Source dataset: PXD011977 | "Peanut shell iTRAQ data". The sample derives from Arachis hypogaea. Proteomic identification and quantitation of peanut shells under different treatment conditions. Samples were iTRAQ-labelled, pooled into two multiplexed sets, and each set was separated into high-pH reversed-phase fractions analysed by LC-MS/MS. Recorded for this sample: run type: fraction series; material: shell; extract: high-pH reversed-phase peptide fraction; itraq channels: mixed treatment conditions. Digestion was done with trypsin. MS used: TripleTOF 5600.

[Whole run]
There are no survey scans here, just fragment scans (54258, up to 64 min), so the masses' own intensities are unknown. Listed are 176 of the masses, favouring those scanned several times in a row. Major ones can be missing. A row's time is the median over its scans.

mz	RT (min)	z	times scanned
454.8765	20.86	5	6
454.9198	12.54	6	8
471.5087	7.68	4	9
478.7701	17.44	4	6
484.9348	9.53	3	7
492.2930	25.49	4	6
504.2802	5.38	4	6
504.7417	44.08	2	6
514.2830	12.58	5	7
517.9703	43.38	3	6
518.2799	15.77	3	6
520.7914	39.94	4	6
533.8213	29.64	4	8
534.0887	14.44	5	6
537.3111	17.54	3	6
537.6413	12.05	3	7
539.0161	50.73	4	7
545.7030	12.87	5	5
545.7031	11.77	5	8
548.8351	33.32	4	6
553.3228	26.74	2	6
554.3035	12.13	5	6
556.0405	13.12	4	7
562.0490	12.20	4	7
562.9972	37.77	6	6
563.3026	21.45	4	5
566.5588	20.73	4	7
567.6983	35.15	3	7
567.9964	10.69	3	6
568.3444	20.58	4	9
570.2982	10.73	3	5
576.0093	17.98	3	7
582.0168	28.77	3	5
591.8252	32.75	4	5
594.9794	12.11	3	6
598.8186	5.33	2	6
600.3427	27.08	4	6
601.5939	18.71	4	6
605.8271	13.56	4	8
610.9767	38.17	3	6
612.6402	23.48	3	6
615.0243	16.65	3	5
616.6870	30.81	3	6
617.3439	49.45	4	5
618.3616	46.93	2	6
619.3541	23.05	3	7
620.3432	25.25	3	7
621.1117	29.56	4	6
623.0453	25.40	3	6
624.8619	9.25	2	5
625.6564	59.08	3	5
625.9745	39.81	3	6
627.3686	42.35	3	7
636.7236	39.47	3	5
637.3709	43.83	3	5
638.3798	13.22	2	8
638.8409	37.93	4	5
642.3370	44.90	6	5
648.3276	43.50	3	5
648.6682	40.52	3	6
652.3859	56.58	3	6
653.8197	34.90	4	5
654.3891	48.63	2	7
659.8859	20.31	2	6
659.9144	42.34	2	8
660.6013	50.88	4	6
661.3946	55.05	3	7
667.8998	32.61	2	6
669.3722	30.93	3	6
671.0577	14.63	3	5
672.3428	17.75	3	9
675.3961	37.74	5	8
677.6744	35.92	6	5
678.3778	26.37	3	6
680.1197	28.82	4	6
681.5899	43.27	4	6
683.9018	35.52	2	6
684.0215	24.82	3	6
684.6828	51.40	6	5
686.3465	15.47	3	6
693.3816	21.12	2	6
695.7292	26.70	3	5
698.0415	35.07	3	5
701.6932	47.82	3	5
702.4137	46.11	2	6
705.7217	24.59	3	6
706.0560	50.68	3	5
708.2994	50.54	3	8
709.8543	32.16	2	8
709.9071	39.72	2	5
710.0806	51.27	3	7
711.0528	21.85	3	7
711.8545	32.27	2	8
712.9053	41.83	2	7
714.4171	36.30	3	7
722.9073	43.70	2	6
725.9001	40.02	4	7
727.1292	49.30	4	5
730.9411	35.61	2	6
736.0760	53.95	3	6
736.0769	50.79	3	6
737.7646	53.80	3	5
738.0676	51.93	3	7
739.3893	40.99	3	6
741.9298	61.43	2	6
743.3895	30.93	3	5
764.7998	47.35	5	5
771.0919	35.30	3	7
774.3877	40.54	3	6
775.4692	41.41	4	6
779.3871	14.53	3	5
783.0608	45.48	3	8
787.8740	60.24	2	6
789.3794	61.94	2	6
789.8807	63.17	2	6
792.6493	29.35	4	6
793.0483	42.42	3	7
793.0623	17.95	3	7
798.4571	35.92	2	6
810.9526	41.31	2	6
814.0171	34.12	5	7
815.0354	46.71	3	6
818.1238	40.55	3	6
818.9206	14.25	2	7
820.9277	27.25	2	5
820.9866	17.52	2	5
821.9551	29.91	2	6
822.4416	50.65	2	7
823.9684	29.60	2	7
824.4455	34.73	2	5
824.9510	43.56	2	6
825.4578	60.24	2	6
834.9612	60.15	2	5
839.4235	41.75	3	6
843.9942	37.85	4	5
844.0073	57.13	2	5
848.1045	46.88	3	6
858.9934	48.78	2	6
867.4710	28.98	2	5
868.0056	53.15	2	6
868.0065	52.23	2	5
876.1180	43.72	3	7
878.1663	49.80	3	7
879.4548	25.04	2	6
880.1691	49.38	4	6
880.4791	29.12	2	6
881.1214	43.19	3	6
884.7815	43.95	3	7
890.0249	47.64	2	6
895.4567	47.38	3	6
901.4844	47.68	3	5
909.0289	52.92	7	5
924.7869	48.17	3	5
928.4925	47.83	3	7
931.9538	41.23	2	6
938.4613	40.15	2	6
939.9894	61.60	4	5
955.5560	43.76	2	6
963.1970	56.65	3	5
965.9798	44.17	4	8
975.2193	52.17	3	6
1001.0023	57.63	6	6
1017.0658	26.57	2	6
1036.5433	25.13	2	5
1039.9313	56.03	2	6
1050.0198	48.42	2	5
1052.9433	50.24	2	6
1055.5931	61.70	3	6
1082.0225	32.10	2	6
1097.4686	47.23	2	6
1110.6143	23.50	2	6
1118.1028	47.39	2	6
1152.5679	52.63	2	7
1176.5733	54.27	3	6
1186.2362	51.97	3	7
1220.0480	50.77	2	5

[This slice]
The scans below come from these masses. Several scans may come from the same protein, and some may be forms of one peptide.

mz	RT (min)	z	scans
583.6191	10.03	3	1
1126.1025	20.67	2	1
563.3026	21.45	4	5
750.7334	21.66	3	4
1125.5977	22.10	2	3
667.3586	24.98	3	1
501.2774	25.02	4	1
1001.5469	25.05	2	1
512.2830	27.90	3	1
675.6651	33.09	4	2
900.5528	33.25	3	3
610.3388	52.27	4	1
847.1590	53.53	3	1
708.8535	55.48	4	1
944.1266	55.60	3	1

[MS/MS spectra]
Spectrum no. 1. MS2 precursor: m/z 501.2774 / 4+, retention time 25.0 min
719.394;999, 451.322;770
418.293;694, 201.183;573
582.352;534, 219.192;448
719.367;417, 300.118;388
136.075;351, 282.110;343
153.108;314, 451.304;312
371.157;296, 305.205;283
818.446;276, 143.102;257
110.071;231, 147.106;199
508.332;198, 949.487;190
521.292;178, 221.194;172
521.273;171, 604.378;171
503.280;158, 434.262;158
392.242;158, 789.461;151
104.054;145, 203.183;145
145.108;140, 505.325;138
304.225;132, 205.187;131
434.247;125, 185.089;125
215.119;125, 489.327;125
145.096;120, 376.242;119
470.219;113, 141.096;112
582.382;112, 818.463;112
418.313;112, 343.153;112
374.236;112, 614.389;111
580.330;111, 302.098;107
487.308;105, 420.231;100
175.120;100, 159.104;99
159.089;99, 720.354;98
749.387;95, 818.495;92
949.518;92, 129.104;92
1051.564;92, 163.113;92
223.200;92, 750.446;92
Marked peaks: 451.322 -> y1, 582.352 -> y2, 434.247 -> y5(2+), 1051.564 -> y7, 418.293 -> b1, 489.327 -> b2, 719.394 -> b4, 818.463 -> b5, 949.487 -> b6, 300.118 -> int(PSD), 302.098 -> int(ADD), 470.219 -> int(PSDAV), 104.054 -> imm M
Peptide call: (+304.21)-IADDVMPSDAVMK(+304.21) isolated at M+2 - secure, 99%

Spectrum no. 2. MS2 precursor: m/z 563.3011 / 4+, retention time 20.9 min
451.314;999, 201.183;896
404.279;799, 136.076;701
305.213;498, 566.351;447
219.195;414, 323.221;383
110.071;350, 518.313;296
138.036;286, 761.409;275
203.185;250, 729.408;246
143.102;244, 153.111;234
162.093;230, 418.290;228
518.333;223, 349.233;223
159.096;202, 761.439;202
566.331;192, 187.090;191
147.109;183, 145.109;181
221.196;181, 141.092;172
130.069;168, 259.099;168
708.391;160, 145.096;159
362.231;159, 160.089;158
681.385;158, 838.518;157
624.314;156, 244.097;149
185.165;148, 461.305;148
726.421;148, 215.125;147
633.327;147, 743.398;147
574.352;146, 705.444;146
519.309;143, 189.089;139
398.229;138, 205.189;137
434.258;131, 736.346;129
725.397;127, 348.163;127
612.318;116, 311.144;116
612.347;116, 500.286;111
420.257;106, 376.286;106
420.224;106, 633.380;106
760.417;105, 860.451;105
Marked peaks: 451.314 -> y1, 566.351 -> y2, 729.408 -> y3, 404.279 -> b1, 519.309 -> b2, 761.409 -> b4, 743.398 -> b4-H2O, 376.286 -> a1, 136.076 -> imm Y, 305.213 -> intact tag
Peptide call: (+304.21)-VN(+0.98)NQVLFDQGTYDK(+304.21) - uncertain, 40% or (+304.21)-VNN(+0.98)QVLFDQGTYDK(+304.21) - outside chance, 15%

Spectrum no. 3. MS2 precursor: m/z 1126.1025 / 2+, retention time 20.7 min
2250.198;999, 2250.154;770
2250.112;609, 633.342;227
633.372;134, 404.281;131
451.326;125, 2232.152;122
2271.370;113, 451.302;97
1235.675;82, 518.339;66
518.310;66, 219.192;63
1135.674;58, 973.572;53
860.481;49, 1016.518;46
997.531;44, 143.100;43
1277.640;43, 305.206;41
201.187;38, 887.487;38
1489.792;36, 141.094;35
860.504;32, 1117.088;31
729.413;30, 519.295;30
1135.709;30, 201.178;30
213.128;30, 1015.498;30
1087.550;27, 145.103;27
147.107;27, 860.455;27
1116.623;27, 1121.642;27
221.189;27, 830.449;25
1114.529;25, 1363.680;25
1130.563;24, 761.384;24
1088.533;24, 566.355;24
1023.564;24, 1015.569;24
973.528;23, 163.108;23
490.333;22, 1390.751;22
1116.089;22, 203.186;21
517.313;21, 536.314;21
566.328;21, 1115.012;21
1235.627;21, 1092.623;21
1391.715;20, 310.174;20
Marked peaks: 451.326 -> y1, 566.355 -> y2, 729.413 -> y3, 830.449 -> y4, 887.487 -> y5, 1130.563 -> y7, 1277.640 -> y8, 1390.751 -> y9, 1489.792 -> y10, 404.281 -> b1, 633.342 -> b3, 860.481 -> b5, 973.572 -> b6, 1235.675 -> b8, 997.531 -> y6-H2O, 490.333 -> a2, 1117.088 -> parent-NH3(2+), 2250.198 -> parent
Peptide call: (+304.21)-VNN(+0.98)QVLFDQGTYDK(+304.21) isolated at M+1 - uncertain, 40% or (+304.21)-VN(+0.98)NQVLFDQGTYDK(+304.21) isolated at M+1 - outside chance, 35% or (+304.21)-VNNQ(+0.98)VLFDQGTYDK(+304.21) isolated at M+1 - outside chance, 15%

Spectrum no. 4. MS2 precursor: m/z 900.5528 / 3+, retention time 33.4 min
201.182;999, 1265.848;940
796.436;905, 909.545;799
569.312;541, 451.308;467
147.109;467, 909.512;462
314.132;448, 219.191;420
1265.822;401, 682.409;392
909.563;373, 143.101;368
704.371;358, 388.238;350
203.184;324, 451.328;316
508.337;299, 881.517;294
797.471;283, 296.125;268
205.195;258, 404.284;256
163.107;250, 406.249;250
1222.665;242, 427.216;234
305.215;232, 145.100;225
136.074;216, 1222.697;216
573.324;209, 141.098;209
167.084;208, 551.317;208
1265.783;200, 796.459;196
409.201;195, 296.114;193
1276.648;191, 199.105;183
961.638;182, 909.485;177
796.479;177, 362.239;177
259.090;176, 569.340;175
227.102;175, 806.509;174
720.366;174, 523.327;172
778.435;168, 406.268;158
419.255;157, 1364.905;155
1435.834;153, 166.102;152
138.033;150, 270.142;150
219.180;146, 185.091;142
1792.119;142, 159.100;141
Marked peaks: 1265.848 -> y6, 1364.905 -> y7, 406.268 -> b1, 569.312 -> b2, 682.409 -> b3, 796.459 -> b4, 909.545 -> b5, 1222.665 -> b8, 551.317 -> b2-H2O, 778.435 -> b4-H2O, 136.074 -> imm Y, 305.215 -> intact tag
Peptide call: (+304.21)-TYLNLPSEIVPATLK(+304.21)K(+304.21) - secure, 99%

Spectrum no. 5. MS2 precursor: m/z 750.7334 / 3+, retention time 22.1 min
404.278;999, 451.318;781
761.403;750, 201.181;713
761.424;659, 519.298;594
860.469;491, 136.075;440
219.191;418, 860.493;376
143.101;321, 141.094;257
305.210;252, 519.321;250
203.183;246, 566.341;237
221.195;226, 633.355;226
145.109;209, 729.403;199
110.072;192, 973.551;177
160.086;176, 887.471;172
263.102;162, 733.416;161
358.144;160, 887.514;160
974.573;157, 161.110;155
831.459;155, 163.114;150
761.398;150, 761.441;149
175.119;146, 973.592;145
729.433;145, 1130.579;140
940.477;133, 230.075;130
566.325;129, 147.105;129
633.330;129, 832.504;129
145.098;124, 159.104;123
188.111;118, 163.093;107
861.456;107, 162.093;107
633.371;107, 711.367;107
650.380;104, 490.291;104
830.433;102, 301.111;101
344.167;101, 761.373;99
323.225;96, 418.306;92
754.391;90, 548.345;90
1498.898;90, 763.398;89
Marked peaks: 451.318 -> y1, 566.341 -> y2, 729.403 -> y3, 887.471 -> y5, 404.278 -> b1, 519.298 -> b2, 633.355 -> b3, 761.403 -> b4, 860.469 -> b5, 973.551 -> b6, 301.111 -> int(DQG), 136.075 -> imm Y, 305.210 -> intact tag
Peptide call: (+304.21)-VN(+0.98)NQVLFDQGTYDK(+304.21) - probable, 95% or (+304.21)-VNN(+0.98)QVLFDQGTYDK(+304.21) - outside chance, 5%

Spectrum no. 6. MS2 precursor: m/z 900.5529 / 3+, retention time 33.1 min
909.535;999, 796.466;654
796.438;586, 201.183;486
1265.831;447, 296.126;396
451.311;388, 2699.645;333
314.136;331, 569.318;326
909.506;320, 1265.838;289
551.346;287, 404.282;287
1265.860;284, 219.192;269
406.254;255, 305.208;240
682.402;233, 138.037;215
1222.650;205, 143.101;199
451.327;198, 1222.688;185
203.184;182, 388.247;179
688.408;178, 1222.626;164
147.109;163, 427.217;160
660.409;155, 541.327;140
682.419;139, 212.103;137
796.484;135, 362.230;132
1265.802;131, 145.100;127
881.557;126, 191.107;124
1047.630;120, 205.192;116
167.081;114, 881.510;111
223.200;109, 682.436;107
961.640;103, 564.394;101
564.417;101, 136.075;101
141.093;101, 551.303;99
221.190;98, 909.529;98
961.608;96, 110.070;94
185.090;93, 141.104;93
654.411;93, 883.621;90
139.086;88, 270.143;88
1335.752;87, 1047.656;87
The same precursor as scan 4 and at about the same time. Shared peaks include that scan's b2, b3, b5, b8 and y6.
Marked peaks: 451.311 -> y1, 883.621 -> y2, 1265.838 -> y6, 406.254 -> b1, 569.318 -> b2, 682.402 -> b3, 796.438 -> b4, 909.535 -> b5, 1222.650 -> b8, 1335.752 -> b9, 551.303 -> b2-H2O, 541.327 -> a2, 654.411 -> a3, 270.143 -> int(PAT), 427.217 -> int(LPSE), 136.075 -> imm Y, 305.208 -> intact tag
Peptide call: (+304.21)-TYLNLPSEIVPATLK(+304.21)K(+304.21) - secure, 99%

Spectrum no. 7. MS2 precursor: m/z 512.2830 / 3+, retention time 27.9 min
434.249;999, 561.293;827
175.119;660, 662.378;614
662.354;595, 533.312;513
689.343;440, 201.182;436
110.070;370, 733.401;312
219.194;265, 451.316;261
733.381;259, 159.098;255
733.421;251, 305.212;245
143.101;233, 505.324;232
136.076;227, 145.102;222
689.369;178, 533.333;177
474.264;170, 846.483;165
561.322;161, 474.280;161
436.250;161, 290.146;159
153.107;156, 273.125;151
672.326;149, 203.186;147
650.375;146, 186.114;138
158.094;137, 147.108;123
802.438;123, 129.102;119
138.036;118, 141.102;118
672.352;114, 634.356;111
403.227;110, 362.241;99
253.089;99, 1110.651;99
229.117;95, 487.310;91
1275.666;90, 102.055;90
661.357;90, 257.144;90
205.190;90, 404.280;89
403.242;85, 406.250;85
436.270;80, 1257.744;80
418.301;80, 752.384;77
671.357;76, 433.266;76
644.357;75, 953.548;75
Marked peaks: 175.119 -> y1, 290.146 -> y2, 403.227 -> y3, 474.264 -> y4, 561.293 -> y5, 689.369 -> y6, 802.438 -> y7, 434.249 -> b1, 533.333 -> b2, 662.378 -> b3, 733.401 -> b4, 846.483 -> b5, 158.094 -> y1-NH3, 273.125 -> y2-NH3, 671.357 -> y6-H2O, 672.326 -> y6-NH3, 644.357 -> b3-H2O, 505.324 -> a2, 102.055 -> imm E, 305.212 -> intact tag
Peptide call: (+304.21)-EVEALQSALDR - secure, 99%

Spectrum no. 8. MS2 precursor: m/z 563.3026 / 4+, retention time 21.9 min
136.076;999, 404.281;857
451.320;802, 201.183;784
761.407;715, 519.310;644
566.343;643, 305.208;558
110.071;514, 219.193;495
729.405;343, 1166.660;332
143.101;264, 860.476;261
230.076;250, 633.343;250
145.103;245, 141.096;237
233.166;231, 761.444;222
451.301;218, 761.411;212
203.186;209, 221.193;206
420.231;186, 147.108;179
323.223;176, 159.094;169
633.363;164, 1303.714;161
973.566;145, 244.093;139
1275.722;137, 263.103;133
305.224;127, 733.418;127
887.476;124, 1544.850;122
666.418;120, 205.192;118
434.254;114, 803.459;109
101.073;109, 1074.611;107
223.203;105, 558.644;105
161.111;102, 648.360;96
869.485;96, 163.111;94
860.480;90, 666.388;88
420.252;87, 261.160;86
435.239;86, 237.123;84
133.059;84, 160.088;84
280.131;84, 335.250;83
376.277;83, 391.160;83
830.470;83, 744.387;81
Same neutral mass as scan 5, at another charge and at about the same time. Recurring here: that scan's b3, b4, b5, b6, y1, y2, y3 and y5.
Marked peaks: 451.320 -> y1, 566.343 -> y2, 729.405 -> y3, 830.470 -> y4, 887.476 -> y5, 404.281 -> b1, 519.310 -> b2, 633.343 -> b3, 761.411 -> b4, 860.476 -> b5, 973.566 -> b6, 435.239 -> y5-H2O(2+), 744.387 -> b4-NH3, 733.418 -> a4, 391.160 -> int(FDQ), 136.076 -> imm Y
Peptide call: (+304.21)-VN(+0.98)NQVLFDQGTYDK(+304.21) - secure, 98%

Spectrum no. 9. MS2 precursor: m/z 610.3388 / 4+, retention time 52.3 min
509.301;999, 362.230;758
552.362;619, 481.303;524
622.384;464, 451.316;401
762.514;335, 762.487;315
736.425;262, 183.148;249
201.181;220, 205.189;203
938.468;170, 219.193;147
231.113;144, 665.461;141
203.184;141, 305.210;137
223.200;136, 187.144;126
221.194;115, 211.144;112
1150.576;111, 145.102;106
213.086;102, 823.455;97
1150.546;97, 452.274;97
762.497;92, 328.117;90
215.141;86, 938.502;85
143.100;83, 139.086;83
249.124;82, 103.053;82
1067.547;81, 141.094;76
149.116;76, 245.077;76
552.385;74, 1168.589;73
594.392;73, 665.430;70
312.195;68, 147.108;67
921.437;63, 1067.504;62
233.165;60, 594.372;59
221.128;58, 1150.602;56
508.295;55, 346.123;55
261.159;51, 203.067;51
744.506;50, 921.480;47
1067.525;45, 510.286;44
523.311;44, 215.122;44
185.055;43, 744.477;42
Marked peaks: 451.316 -> y1, 552.362 -> y2, 762.497 -> y4, 362.230 -> b1, 509.301 -> b2, 622.384 -> b3, 736.425 -> b4, 823.455 -> b5, 1067.525 -> b7, 1150.576 -> b8-H2O, 481.303 -> a2, 594.392 -> a3, 183.148 -> int(PL-CO), 185.055 -> int(SD-H2O), 203.067 -> int(SD), 211.144 -> int(PL), 221.128 -> int(FT-CO), 231.113 -> int(FT-H2O), 233.165 -> int(FL-CO), 245.077 -> int(DE), 249.124 -> int(FT), 261.159 -> int(FL), 346.123 -> int(DET), 305.210 -> intact tag
Peptide call: (+304.21)-GFLNSDETLFTFPLTK(+304.21) - secure, 99%

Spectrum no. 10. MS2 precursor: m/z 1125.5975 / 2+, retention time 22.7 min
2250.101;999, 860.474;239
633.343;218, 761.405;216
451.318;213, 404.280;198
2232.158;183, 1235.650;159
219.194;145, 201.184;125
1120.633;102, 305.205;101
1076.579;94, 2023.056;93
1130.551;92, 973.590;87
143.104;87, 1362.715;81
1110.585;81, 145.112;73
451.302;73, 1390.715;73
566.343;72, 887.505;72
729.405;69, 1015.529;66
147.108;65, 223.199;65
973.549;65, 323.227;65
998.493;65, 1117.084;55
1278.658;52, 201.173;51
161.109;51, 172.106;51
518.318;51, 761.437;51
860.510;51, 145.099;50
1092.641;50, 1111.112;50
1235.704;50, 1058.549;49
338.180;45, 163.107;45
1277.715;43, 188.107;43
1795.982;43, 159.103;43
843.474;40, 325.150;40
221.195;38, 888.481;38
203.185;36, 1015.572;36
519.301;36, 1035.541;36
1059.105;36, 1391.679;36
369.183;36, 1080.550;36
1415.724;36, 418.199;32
Same neutral mass as scan 8, in a different charge state. A modification may sit on another residue here, which would move the fragments between the two sites. Recurring here: that scan's b1, b3, b4, b5, b6, y1, y2 and y3.
Marked peaks: 451.318 -> y1, 566.343 -> y2, 729.405 -> y3, 1015.529 -> y6, 1130.551 -> y7, 1390.715 -> y9, 404.280 -> b1, 518.318 -> b2, 633.343 -> b3, 761.405 -> b4, 860.474 -> b5, 973.549 -> b6, 1120.633 -> b7, 1235.650 -> b8, 998.493 -> y6-NH3, 1117.084 -> parent-NH3(2+)
Peptide call: (+304.21)-VNN(+0.98)QVLFDQGTYDK(+304.21) - probable, 85% or (+304.21)-VN(+0.98)NQVLFDQGTYDK(+304.21) - outside chance, 15%

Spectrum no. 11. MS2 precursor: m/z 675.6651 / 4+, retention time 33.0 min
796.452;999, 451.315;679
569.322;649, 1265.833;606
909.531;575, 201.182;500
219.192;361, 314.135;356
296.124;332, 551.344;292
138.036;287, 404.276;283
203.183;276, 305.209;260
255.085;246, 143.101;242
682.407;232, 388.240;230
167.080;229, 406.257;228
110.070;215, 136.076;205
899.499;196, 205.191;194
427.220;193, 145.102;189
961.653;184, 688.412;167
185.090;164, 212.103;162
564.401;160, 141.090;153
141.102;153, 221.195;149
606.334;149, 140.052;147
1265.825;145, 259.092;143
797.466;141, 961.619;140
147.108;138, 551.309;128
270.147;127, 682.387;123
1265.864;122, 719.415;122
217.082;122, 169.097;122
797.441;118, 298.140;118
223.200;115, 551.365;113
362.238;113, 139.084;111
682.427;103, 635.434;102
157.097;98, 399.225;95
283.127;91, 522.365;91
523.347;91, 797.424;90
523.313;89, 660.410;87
Same neutral mass as scan 4, in a different charge state and at about the same time. Shared peaks include scan 4's b1, b2, b3, b4, b5 and y6.
Marked peaks: 451.315 -> y1, 1265.833 -> y6, 406.257 -> b1, 569.322 -> b2, 682.407 -> b3, 796.452 -> b4, 909.531 -> b5, 551.309 -> b2-H2O, 296.124 -> int(PSE-H2O), 314.135 -> int(PSE), 427.220 -> int(LPSE), 136.076 -> imm Y
Peptide call: (+304.21)-TYLNLPSEIVPATLK(+304.21)K(+304.21) - probable, 90%

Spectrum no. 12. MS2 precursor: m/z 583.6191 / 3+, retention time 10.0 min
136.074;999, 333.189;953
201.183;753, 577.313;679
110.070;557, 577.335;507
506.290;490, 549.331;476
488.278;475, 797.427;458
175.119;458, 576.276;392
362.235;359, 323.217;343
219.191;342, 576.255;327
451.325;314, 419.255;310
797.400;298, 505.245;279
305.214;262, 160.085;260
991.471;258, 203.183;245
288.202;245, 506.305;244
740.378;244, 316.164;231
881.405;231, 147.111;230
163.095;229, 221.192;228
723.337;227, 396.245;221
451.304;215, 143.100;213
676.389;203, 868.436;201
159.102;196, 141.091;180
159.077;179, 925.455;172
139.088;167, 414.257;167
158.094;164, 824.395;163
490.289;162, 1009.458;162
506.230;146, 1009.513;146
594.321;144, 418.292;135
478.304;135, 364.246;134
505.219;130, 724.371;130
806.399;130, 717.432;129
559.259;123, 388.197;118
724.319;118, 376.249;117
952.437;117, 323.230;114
Marked peaks: 175.119 -> y1, 333.189 -> y3, 505.245 -> y5, 576.276 -> y6, 723.337 -> y7, 824.395 -> y8, 881.405 -> y9, 952.437 -> y10, 1009.458 -> y11, 362.235 -> b1, 419.255 -> b2, 506.290 -> b3, 577.335 -> b4, 740.378 -> b5, 797.400 -> b6, 868.436 -> b7, 925.455 -> b8, 158.094 -> y1-NH3, 316.164 -> y3-NH3, 991.471 -> y11-H2O, 488.278 -> b3-H2O, 549.331 -> a4, 159.077 -> int(SA), 136.074 -> imm Y, 305.214 -> intact tag
Peptide call: (+304.21)-GGSAYGAGTFAGDGTR - secure, 99%

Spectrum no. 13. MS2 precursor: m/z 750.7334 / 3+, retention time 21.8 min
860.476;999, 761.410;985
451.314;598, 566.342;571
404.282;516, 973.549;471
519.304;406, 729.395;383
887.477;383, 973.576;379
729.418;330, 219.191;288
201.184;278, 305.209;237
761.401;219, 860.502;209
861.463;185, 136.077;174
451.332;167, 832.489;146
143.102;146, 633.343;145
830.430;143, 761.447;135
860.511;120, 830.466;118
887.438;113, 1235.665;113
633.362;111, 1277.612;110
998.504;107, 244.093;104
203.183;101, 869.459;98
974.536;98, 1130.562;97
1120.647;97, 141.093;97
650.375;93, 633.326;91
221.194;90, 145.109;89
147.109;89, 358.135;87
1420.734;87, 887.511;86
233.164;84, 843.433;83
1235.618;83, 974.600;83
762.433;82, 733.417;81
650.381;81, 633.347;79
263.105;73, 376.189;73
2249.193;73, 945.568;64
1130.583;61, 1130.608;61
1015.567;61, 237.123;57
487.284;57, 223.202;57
Same precursor as scan 5 and at about the same time. Recurring here: that scan's b3, b4, b5, b6, y1, y2, y3 and y5.
Marked peaks: 451.314 -> y1, 566.342 -> y2, 729.418 -> y3, 830.466 -> y4, 887.477 -> y5, 1130.562 -> y7, 1277.612 -> y8, 404.282 -> b1, 519.304 -> b2, 633.347 -> b3, 761.410 -> b4, 860.476 -> b5, 973.549 -> b6, 1120.647 -> b7, 1235.665 -> b8, 1420.734 -> b10, 869.459 -> y5-H2O, 998.504 -> y6-NH3, 733.417 -> a4, 945.568 -> a6, 244.093 -> int(DQ), 358.135 -> int(N(+0.98)NQ), 376.189 -> int(LFD), 136.077 -> imm Y
Peptide call: (+304.21)-VN(+0.98)NQVLFDQGTYDK(+304.21) - probable, 95%

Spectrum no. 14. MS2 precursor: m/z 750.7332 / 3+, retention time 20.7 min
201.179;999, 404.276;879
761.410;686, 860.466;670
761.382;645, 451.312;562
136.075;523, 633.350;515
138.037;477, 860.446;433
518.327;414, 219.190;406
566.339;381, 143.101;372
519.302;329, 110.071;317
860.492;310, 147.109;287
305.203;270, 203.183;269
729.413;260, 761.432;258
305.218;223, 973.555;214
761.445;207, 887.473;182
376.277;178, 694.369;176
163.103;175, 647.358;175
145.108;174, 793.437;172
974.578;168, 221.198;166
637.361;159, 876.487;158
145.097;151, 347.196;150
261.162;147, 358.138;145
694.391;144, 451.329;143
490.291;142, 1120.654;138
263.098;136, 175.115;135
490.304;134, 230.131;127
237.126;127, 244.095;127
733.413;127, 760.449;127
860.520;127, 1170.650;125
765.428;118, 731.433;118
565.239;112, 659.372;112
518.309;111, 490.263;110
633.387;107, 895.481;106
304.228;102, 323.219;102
Same precursor as scan 5. A modification may sit on another residue here, which would move the fragments between the two sites. Shared peaks include scan 5's b3, b4, b5, b6, y1, y2, y3 and y5.
Marked peaks: 451.312 -> y1, 566.339 -> y2, 729.413 -> y3, 887.473 -> y5, 404.276 -> b1, 518.327 -> b2, 633.350 -> b3, 761.410 -> b4, 860.466 -> b5, 973.555 -> b6, 376.277 -> a1, 733.413 -> a4, 136.075 -> imm Y
Peptide call: (+304.21)-VNN(+0.98)QVLFDQGTYDK(+304.21) - uncertain, 55% or (+304.21)-VN(+0.98)NQVLFDQGTYDK(+304.21) - uncertain, 45%

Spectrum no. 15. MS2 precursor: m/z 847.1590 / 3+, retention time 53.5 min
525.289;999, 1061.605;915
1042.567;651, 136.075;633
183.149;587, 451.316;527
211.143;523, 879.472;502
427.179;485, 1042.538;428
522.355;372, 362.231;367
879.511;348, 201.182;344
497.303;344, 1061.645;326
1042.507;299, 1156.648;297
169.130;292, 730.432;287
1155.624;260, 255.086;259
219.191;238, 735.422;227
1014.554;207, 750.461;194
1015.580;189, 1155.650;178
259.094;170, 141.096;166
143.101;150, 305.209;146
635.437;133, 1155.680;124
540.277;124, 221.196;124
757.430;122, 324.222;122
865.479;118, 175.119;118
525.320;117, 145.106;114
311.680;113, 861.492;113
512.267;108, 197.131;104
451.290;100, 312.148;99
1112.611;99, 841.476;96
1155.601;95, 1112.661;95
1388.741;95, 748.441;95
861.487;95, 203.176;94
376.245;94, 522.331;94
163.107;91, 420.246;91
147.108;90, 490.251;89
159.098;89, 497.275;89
Marked peaks: 451.316 -> y1, 522.355 -> y2, 635.437 -> y3, 750.461 -> y4, 865.479 -> y5, 1061.605 -> y7, 362.231 -> b1, 525.289 -> b2, 735.422 -> b4, 879.472 -> b6, 1042.538 -> b7, 1155.624 -> b8, 861.487 -> b6-H2O, 497.303 -> a2, 841.476 -> parent-NH3(3+), 183.149 -> int(PL-CO), 211.143 -> int(PL), 427.179 -> int(PVDD), 136.075 -> imm Y, 305.209 -> intact tag
Peptide call: (+304.21)-GYPLSGYLPLIPVDDIAK(+304.21) - secure, 99%

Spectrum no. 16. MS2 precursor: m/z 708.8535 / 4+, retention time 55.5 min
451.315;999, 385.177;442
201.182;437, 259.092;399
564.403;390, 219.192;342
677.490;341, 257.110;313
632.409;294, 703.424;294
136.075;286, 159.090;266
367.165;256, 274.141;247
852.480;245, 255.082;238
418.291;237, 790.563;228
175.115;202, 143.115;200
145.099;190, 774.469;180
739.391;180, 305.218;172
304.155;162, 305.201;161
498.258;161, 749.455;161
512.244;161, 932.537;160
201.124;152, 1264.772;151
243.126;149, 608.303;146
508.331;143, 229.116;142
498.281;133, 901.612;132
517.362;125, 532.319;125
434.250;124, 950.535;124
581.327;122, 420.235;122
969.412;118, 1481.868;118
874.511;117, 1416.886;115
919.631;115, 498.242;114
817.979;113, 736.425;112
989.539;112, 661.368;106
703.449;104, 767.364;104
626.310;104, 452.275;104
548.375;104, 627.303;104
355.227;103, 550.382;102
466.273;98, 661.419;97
Marked peaks: nothing assigned
Peptide call: no reliable match

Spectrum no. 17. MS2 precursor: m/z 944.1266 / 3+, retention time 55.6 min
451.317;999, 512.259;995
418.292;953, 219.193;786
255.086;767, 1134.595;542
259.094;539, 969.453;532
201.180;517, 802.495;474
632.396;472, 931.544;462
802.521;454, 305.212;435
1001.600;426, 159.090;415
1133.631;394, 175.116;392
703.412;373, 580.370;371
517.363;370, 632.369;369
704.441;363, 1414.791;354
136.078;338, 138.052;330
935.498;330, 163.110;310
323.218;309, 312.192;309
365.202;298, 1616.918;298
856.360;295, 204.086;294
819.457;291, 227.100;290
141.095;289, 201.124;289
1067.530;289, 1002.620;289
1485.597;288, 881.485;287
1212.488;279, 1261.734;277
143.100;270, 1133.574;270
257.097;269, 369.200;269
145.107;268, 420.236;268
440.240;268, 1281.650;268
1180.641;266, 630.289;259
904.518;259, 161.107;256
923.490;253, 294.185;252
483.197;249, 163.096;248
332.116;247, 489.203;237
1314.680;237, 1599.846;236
Marked peaks: 175.116 -> y1, 512.259 -> y4, 856.360 -> y7, 969.453 -> y8, 418.292 -> b1, 517.363 -> b2, 632.396 -> b3, 802.495 -> b5, 931.544 -> b6, 1414.791 -> b11-H2O, 159.090 -> imm W, 305.212 -> intact tag
Peptide call: (+304.21)-IVDAVESDVLSWNEIDNDHAER - probable, 90%

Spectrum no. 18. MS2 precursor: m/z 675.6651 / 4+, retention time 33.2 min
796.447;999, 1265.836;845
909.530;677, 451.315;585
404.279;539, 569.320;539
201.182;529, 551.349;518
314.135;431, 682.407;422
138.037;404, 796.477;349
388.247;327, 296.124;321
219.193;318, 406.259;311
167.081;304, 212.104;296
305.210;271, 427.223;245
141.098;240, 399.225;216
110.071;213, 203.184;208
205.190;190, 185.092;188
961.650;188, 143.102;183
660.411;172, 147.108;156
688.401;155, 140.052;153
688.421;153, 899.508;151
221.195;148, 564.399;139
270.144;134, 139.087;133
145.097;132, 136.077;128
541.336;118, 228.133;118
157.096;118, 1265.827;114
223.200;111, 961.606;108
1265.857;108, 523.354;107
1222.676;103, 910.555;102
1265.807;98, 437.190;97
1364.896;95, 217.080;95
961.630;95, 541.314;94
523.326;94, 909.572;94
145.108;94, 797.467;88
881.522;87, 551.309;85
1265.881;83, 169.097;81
The same precursor as scan 11 and at about the same time. Shared peaks include that scan's b1, b2, b3, b4, b5, y1 and y6.
Marked peaks: 451.315 -> y1, 1265.836 -> y6, 1364.896 -> y7, 406.259 -> b1, 569.320 -> b2, 682.407 -> b3, 796.447 -> b4, 909.530 -> b5, 551.309 -> b2-H2O, 270.144 -> int(PAT), 296.124 -> int(PSE-H2O), 314.135 -> int(PSE), 136.077 -> imm Y, 305.210 -> intact tag
Peptide call: (+304.21)-TYLNLPSEIVPATLK(+304.21)K(+304.21) - secure, 98%

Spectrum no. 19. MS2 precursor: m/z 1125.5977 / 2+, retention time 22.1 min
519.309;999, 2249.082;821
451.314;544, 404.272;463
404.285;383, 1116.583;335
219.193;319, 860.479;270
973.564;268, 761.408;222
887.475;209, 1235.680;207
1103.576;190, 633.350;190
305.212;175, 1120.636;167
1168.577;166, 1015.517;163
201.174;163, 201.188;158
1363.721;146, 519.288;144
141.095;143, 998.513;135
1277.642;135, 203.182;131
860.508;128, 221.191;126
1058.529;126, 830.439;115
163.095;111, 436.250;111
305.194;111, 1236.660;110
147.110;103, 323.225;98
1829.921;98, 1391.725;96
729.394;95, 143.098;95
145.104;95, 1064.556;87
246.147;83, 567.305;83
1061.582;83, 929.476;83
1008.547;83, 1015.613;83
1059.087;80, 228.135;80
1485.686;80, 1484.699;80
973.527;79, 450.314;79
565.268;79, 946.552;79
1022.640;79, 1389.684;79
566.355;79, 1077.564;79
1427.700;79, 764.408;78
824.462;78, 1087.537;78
The same precursor as scan 10. A modification may sit on another residue here, which would move the fragments between the two sites. Recurring here: scan 10's b4, b5, b6, b7, y1, y2, y3 and y6.
Marked peaks: 451.314 -> y1, 566.355 -> y2, 729.394 -> y3, 887.475 -> y5, 1015.517 -> y6, 1277.642 -> y8, 404.285 -> b1, 519.309 -> b2, 633.350 -> b3, 761.408 -> b4, 860.479 -> b5, 973.564 -> b6, 1120.636 -> b7, 1235.680 -> b8, 1363.721 -> b9, 998.513 -> y6-NH3, 1829.921 -> y13-NH3, 1116.583 -> parent-H2O(2+), 228.135 -> int(QV), 305.212 -> intact tag
Peptide call: (+304.21)-VN(+0.98)NQVLFDQGTYDK(+304.21) - secure, 98%

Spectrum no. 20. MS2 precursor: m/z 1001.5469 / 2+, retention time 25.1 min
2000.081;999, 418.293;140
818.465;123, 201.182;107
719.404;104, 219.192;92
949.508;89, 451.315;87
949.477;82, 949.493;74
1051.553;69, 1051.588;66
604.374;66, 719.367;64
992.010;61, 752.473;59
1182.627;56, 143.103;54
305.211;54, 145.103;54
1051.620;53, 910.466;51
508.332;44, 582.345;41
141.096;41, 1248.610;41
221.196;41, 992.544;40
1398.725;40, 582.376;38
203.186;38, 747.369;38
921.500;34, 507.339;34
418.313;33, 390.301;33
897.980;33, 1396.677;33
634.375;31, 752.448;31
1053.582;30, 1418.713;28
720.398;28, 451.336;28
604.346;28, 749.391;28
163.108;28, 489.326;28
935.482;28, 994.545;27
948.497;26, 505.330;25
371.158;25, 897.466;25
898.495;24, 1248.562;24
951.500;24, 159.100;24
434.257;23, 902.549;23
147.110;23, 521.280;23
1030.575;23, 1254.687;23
Marked peaks: 451.315 -> y1, 752.473 -> y4, 1051.588 -> y7, 1182.627 -> y8, 418.293 -> b1, 489.326 -> b2, 818.465 -> b5, 949.493 -> b6, 1248.610 -> b9, 1418.713 -> b11, 747.369 -> y11-H2O(2+), 390.301 -> a1, 921.500 -> a6, 992.010 -> parent-NH3(2+), 371.158 -> int(PSDA), 305.211 -> intact tag
Peptide call: (+304.21)-IADDVMPSDAVMK(+304.21) isolated at M+2 - secure, 99%

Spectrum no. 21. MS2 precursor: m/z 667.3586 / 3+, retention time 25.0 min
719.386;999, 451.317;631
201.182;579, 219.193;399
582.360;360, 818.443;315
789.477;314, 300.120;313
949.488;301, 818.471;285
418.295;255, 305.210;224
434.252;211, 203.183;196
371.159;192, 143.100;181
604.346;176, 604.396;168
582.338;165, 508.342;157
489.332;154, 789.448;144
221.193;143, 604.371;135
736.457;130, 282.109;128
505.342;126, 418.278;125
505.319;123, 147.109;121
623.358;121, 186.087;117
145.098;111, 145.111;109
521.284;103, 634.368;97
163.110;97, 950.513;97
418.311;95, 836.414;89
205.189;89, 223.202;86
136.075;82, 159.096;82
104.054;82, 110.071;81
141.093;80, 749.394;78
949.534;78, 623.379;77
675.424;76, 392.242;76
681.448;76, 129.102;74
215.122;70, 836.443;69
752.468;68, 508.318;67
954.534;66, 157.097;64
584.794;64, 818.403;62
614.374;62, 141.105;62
Marked peaks: 451.317 -> y1, 582.360 -> y2, 752.468 -> y4, 434.252 -> y5(2+), 954.534 -> y6, 418.295 -> b1, 489.332 -> b2, 604.371 -> b3, 719.386 -> b4, 818.443 -> b5, 949.488 -> b6, 282.109 -> int(PSD-H2O), 300.120 -> int(PSD), 104.054 -> imm M, 305.210 -> intact tag
Peptide call: (+304.21)-IADDVMPSDAVMK(+304.21) - secure, 99%

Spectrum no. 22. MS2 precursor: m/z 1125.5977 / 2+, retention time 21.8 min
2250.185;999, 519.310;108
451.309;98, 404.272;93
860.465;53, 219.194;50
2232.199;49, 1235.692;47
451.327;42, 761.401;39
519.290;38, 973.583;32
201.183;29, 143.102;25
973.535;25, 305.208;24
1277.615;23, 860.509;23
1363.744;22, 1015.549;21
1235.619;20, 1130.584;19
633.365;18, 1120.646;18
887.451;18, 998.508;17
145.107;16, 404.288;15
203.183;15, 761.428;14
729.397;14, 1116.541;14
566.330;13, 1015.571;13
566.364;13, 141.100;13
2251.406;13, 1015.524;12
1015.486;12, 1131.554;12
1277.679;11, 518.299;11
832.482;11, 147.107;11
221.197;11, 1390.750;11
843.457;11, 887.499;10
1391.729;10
Same precursor as scan 19 and at about the same time. Recurring here: scan 19's b1, b2, b4, b5, b7, y3, y6 and y8.
Marked peaks: 451.327 -> y1, 729.397 -> y3, 1015.524 -> y6, 1130.584 -> y7, 1277.615 -> y8, 404.288 -> b1, 519.310 -> b2, 761.401 -> b4, 860.465 -> b5, 1120.646 -> b7, 998.508 -> y6-NH3, 843.457 -> b5-NH3, 832.482 -> a5, 2250.185 -> parent
Peptide call: (+304.21)-VN(+0.98)NQVLFDQGTYDK(+304.21) - probable, 95%

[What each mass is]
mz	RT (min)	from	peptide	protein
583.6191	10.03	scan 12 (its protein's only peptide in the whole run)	(+304.21)-GGSAYGAGTFAGDGTR	NAD(P)H dehydrogenase (quinone) (A0A444YAS4) (rests on one peptide)
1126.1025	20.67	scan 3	(+304.21)-VNN(+0.98)QVLFDQGTYDK(+304.21) isolated at M+1 (uncertain)	40S ribosomal protein S25 (A0A445CNW1)
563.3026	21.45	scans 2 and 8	(+304.21)-VN(+0.98)NQVLFDQGTYDK(+304.21)	40S ribosomal protein S25 (A0A445CNW1)
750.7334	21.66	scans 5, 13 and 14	(+304.21)-VN(+0.98)NQVLFDQGTYDK(+304.21)	40S ribosomal protein S25 (A0A445CNW1)
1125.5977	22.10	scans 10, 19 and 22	(+304.21)-VN(+0.98)NQVLFDQGTYDK(+304.21)	40S ribosomal protein S25 (A0A445CNW1)
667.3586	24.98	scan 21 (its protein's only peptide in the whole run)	(+304.21)-IADDVMPSDAVMK(+304.21)	Serine aminopeptidase S33 domain-containing protein (A0A445D078) (rests on one peptide)
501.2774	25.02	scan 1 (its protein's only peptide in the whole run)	(+304.21)-IADDVMPSDAVMK(+304.21) isolated at M+2	Serine aminopeptidase S33 domain-containing protein (A0A445D078) (rests on one peptide)
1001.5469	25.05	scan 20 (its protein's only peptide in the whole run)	(+304.21)-IADDVMPSDAVMK(+304.21) isolated at M+2	Serine aminopeptidase S33 domain-containing protein (A0A445D078) (rests on one peptide)
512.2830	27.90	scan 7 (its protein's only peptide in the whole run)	(+304.21)-EVEALQSALDR	Cytochrome b561 and DOMON domain-containing protein (A0A445EI74) (rests on one peptide)
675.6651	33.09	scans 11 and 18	(+304.21)-TYLNLPSEIVPATLK(+304.21)K(+304.21)	Plectin/eS10 N-terminal domain-containing protein (A0A445DU58)
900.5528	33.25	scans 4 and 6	(+304.21)-TYLNLPSEIVPATLK(+304.21)K(+304.21)	Plectin/eS10 N-terminal domain-containing protein (A0A445DU58)
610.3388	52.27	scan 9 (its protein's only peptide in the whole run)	(+304.21)-GFLNSDETLFTFPLTK(+304.21)	Peroxidase (A0A445B449) (rests on one peptide)
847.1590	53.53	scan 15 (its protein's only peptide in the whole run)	(+304.21)-GYPLSGYLPLIPVDDIAK(+304.21)	REF/SRPP-like protein (A0A444WZR8) (rests on one peptide)
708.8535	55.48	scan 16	no label	-
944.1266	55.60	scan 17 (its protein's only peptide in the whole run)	(+304.21)-IVDAVESDVLSWNEIDNDHAER	Elongation factor-like 1 (A0A445API4) (rests on one peptide)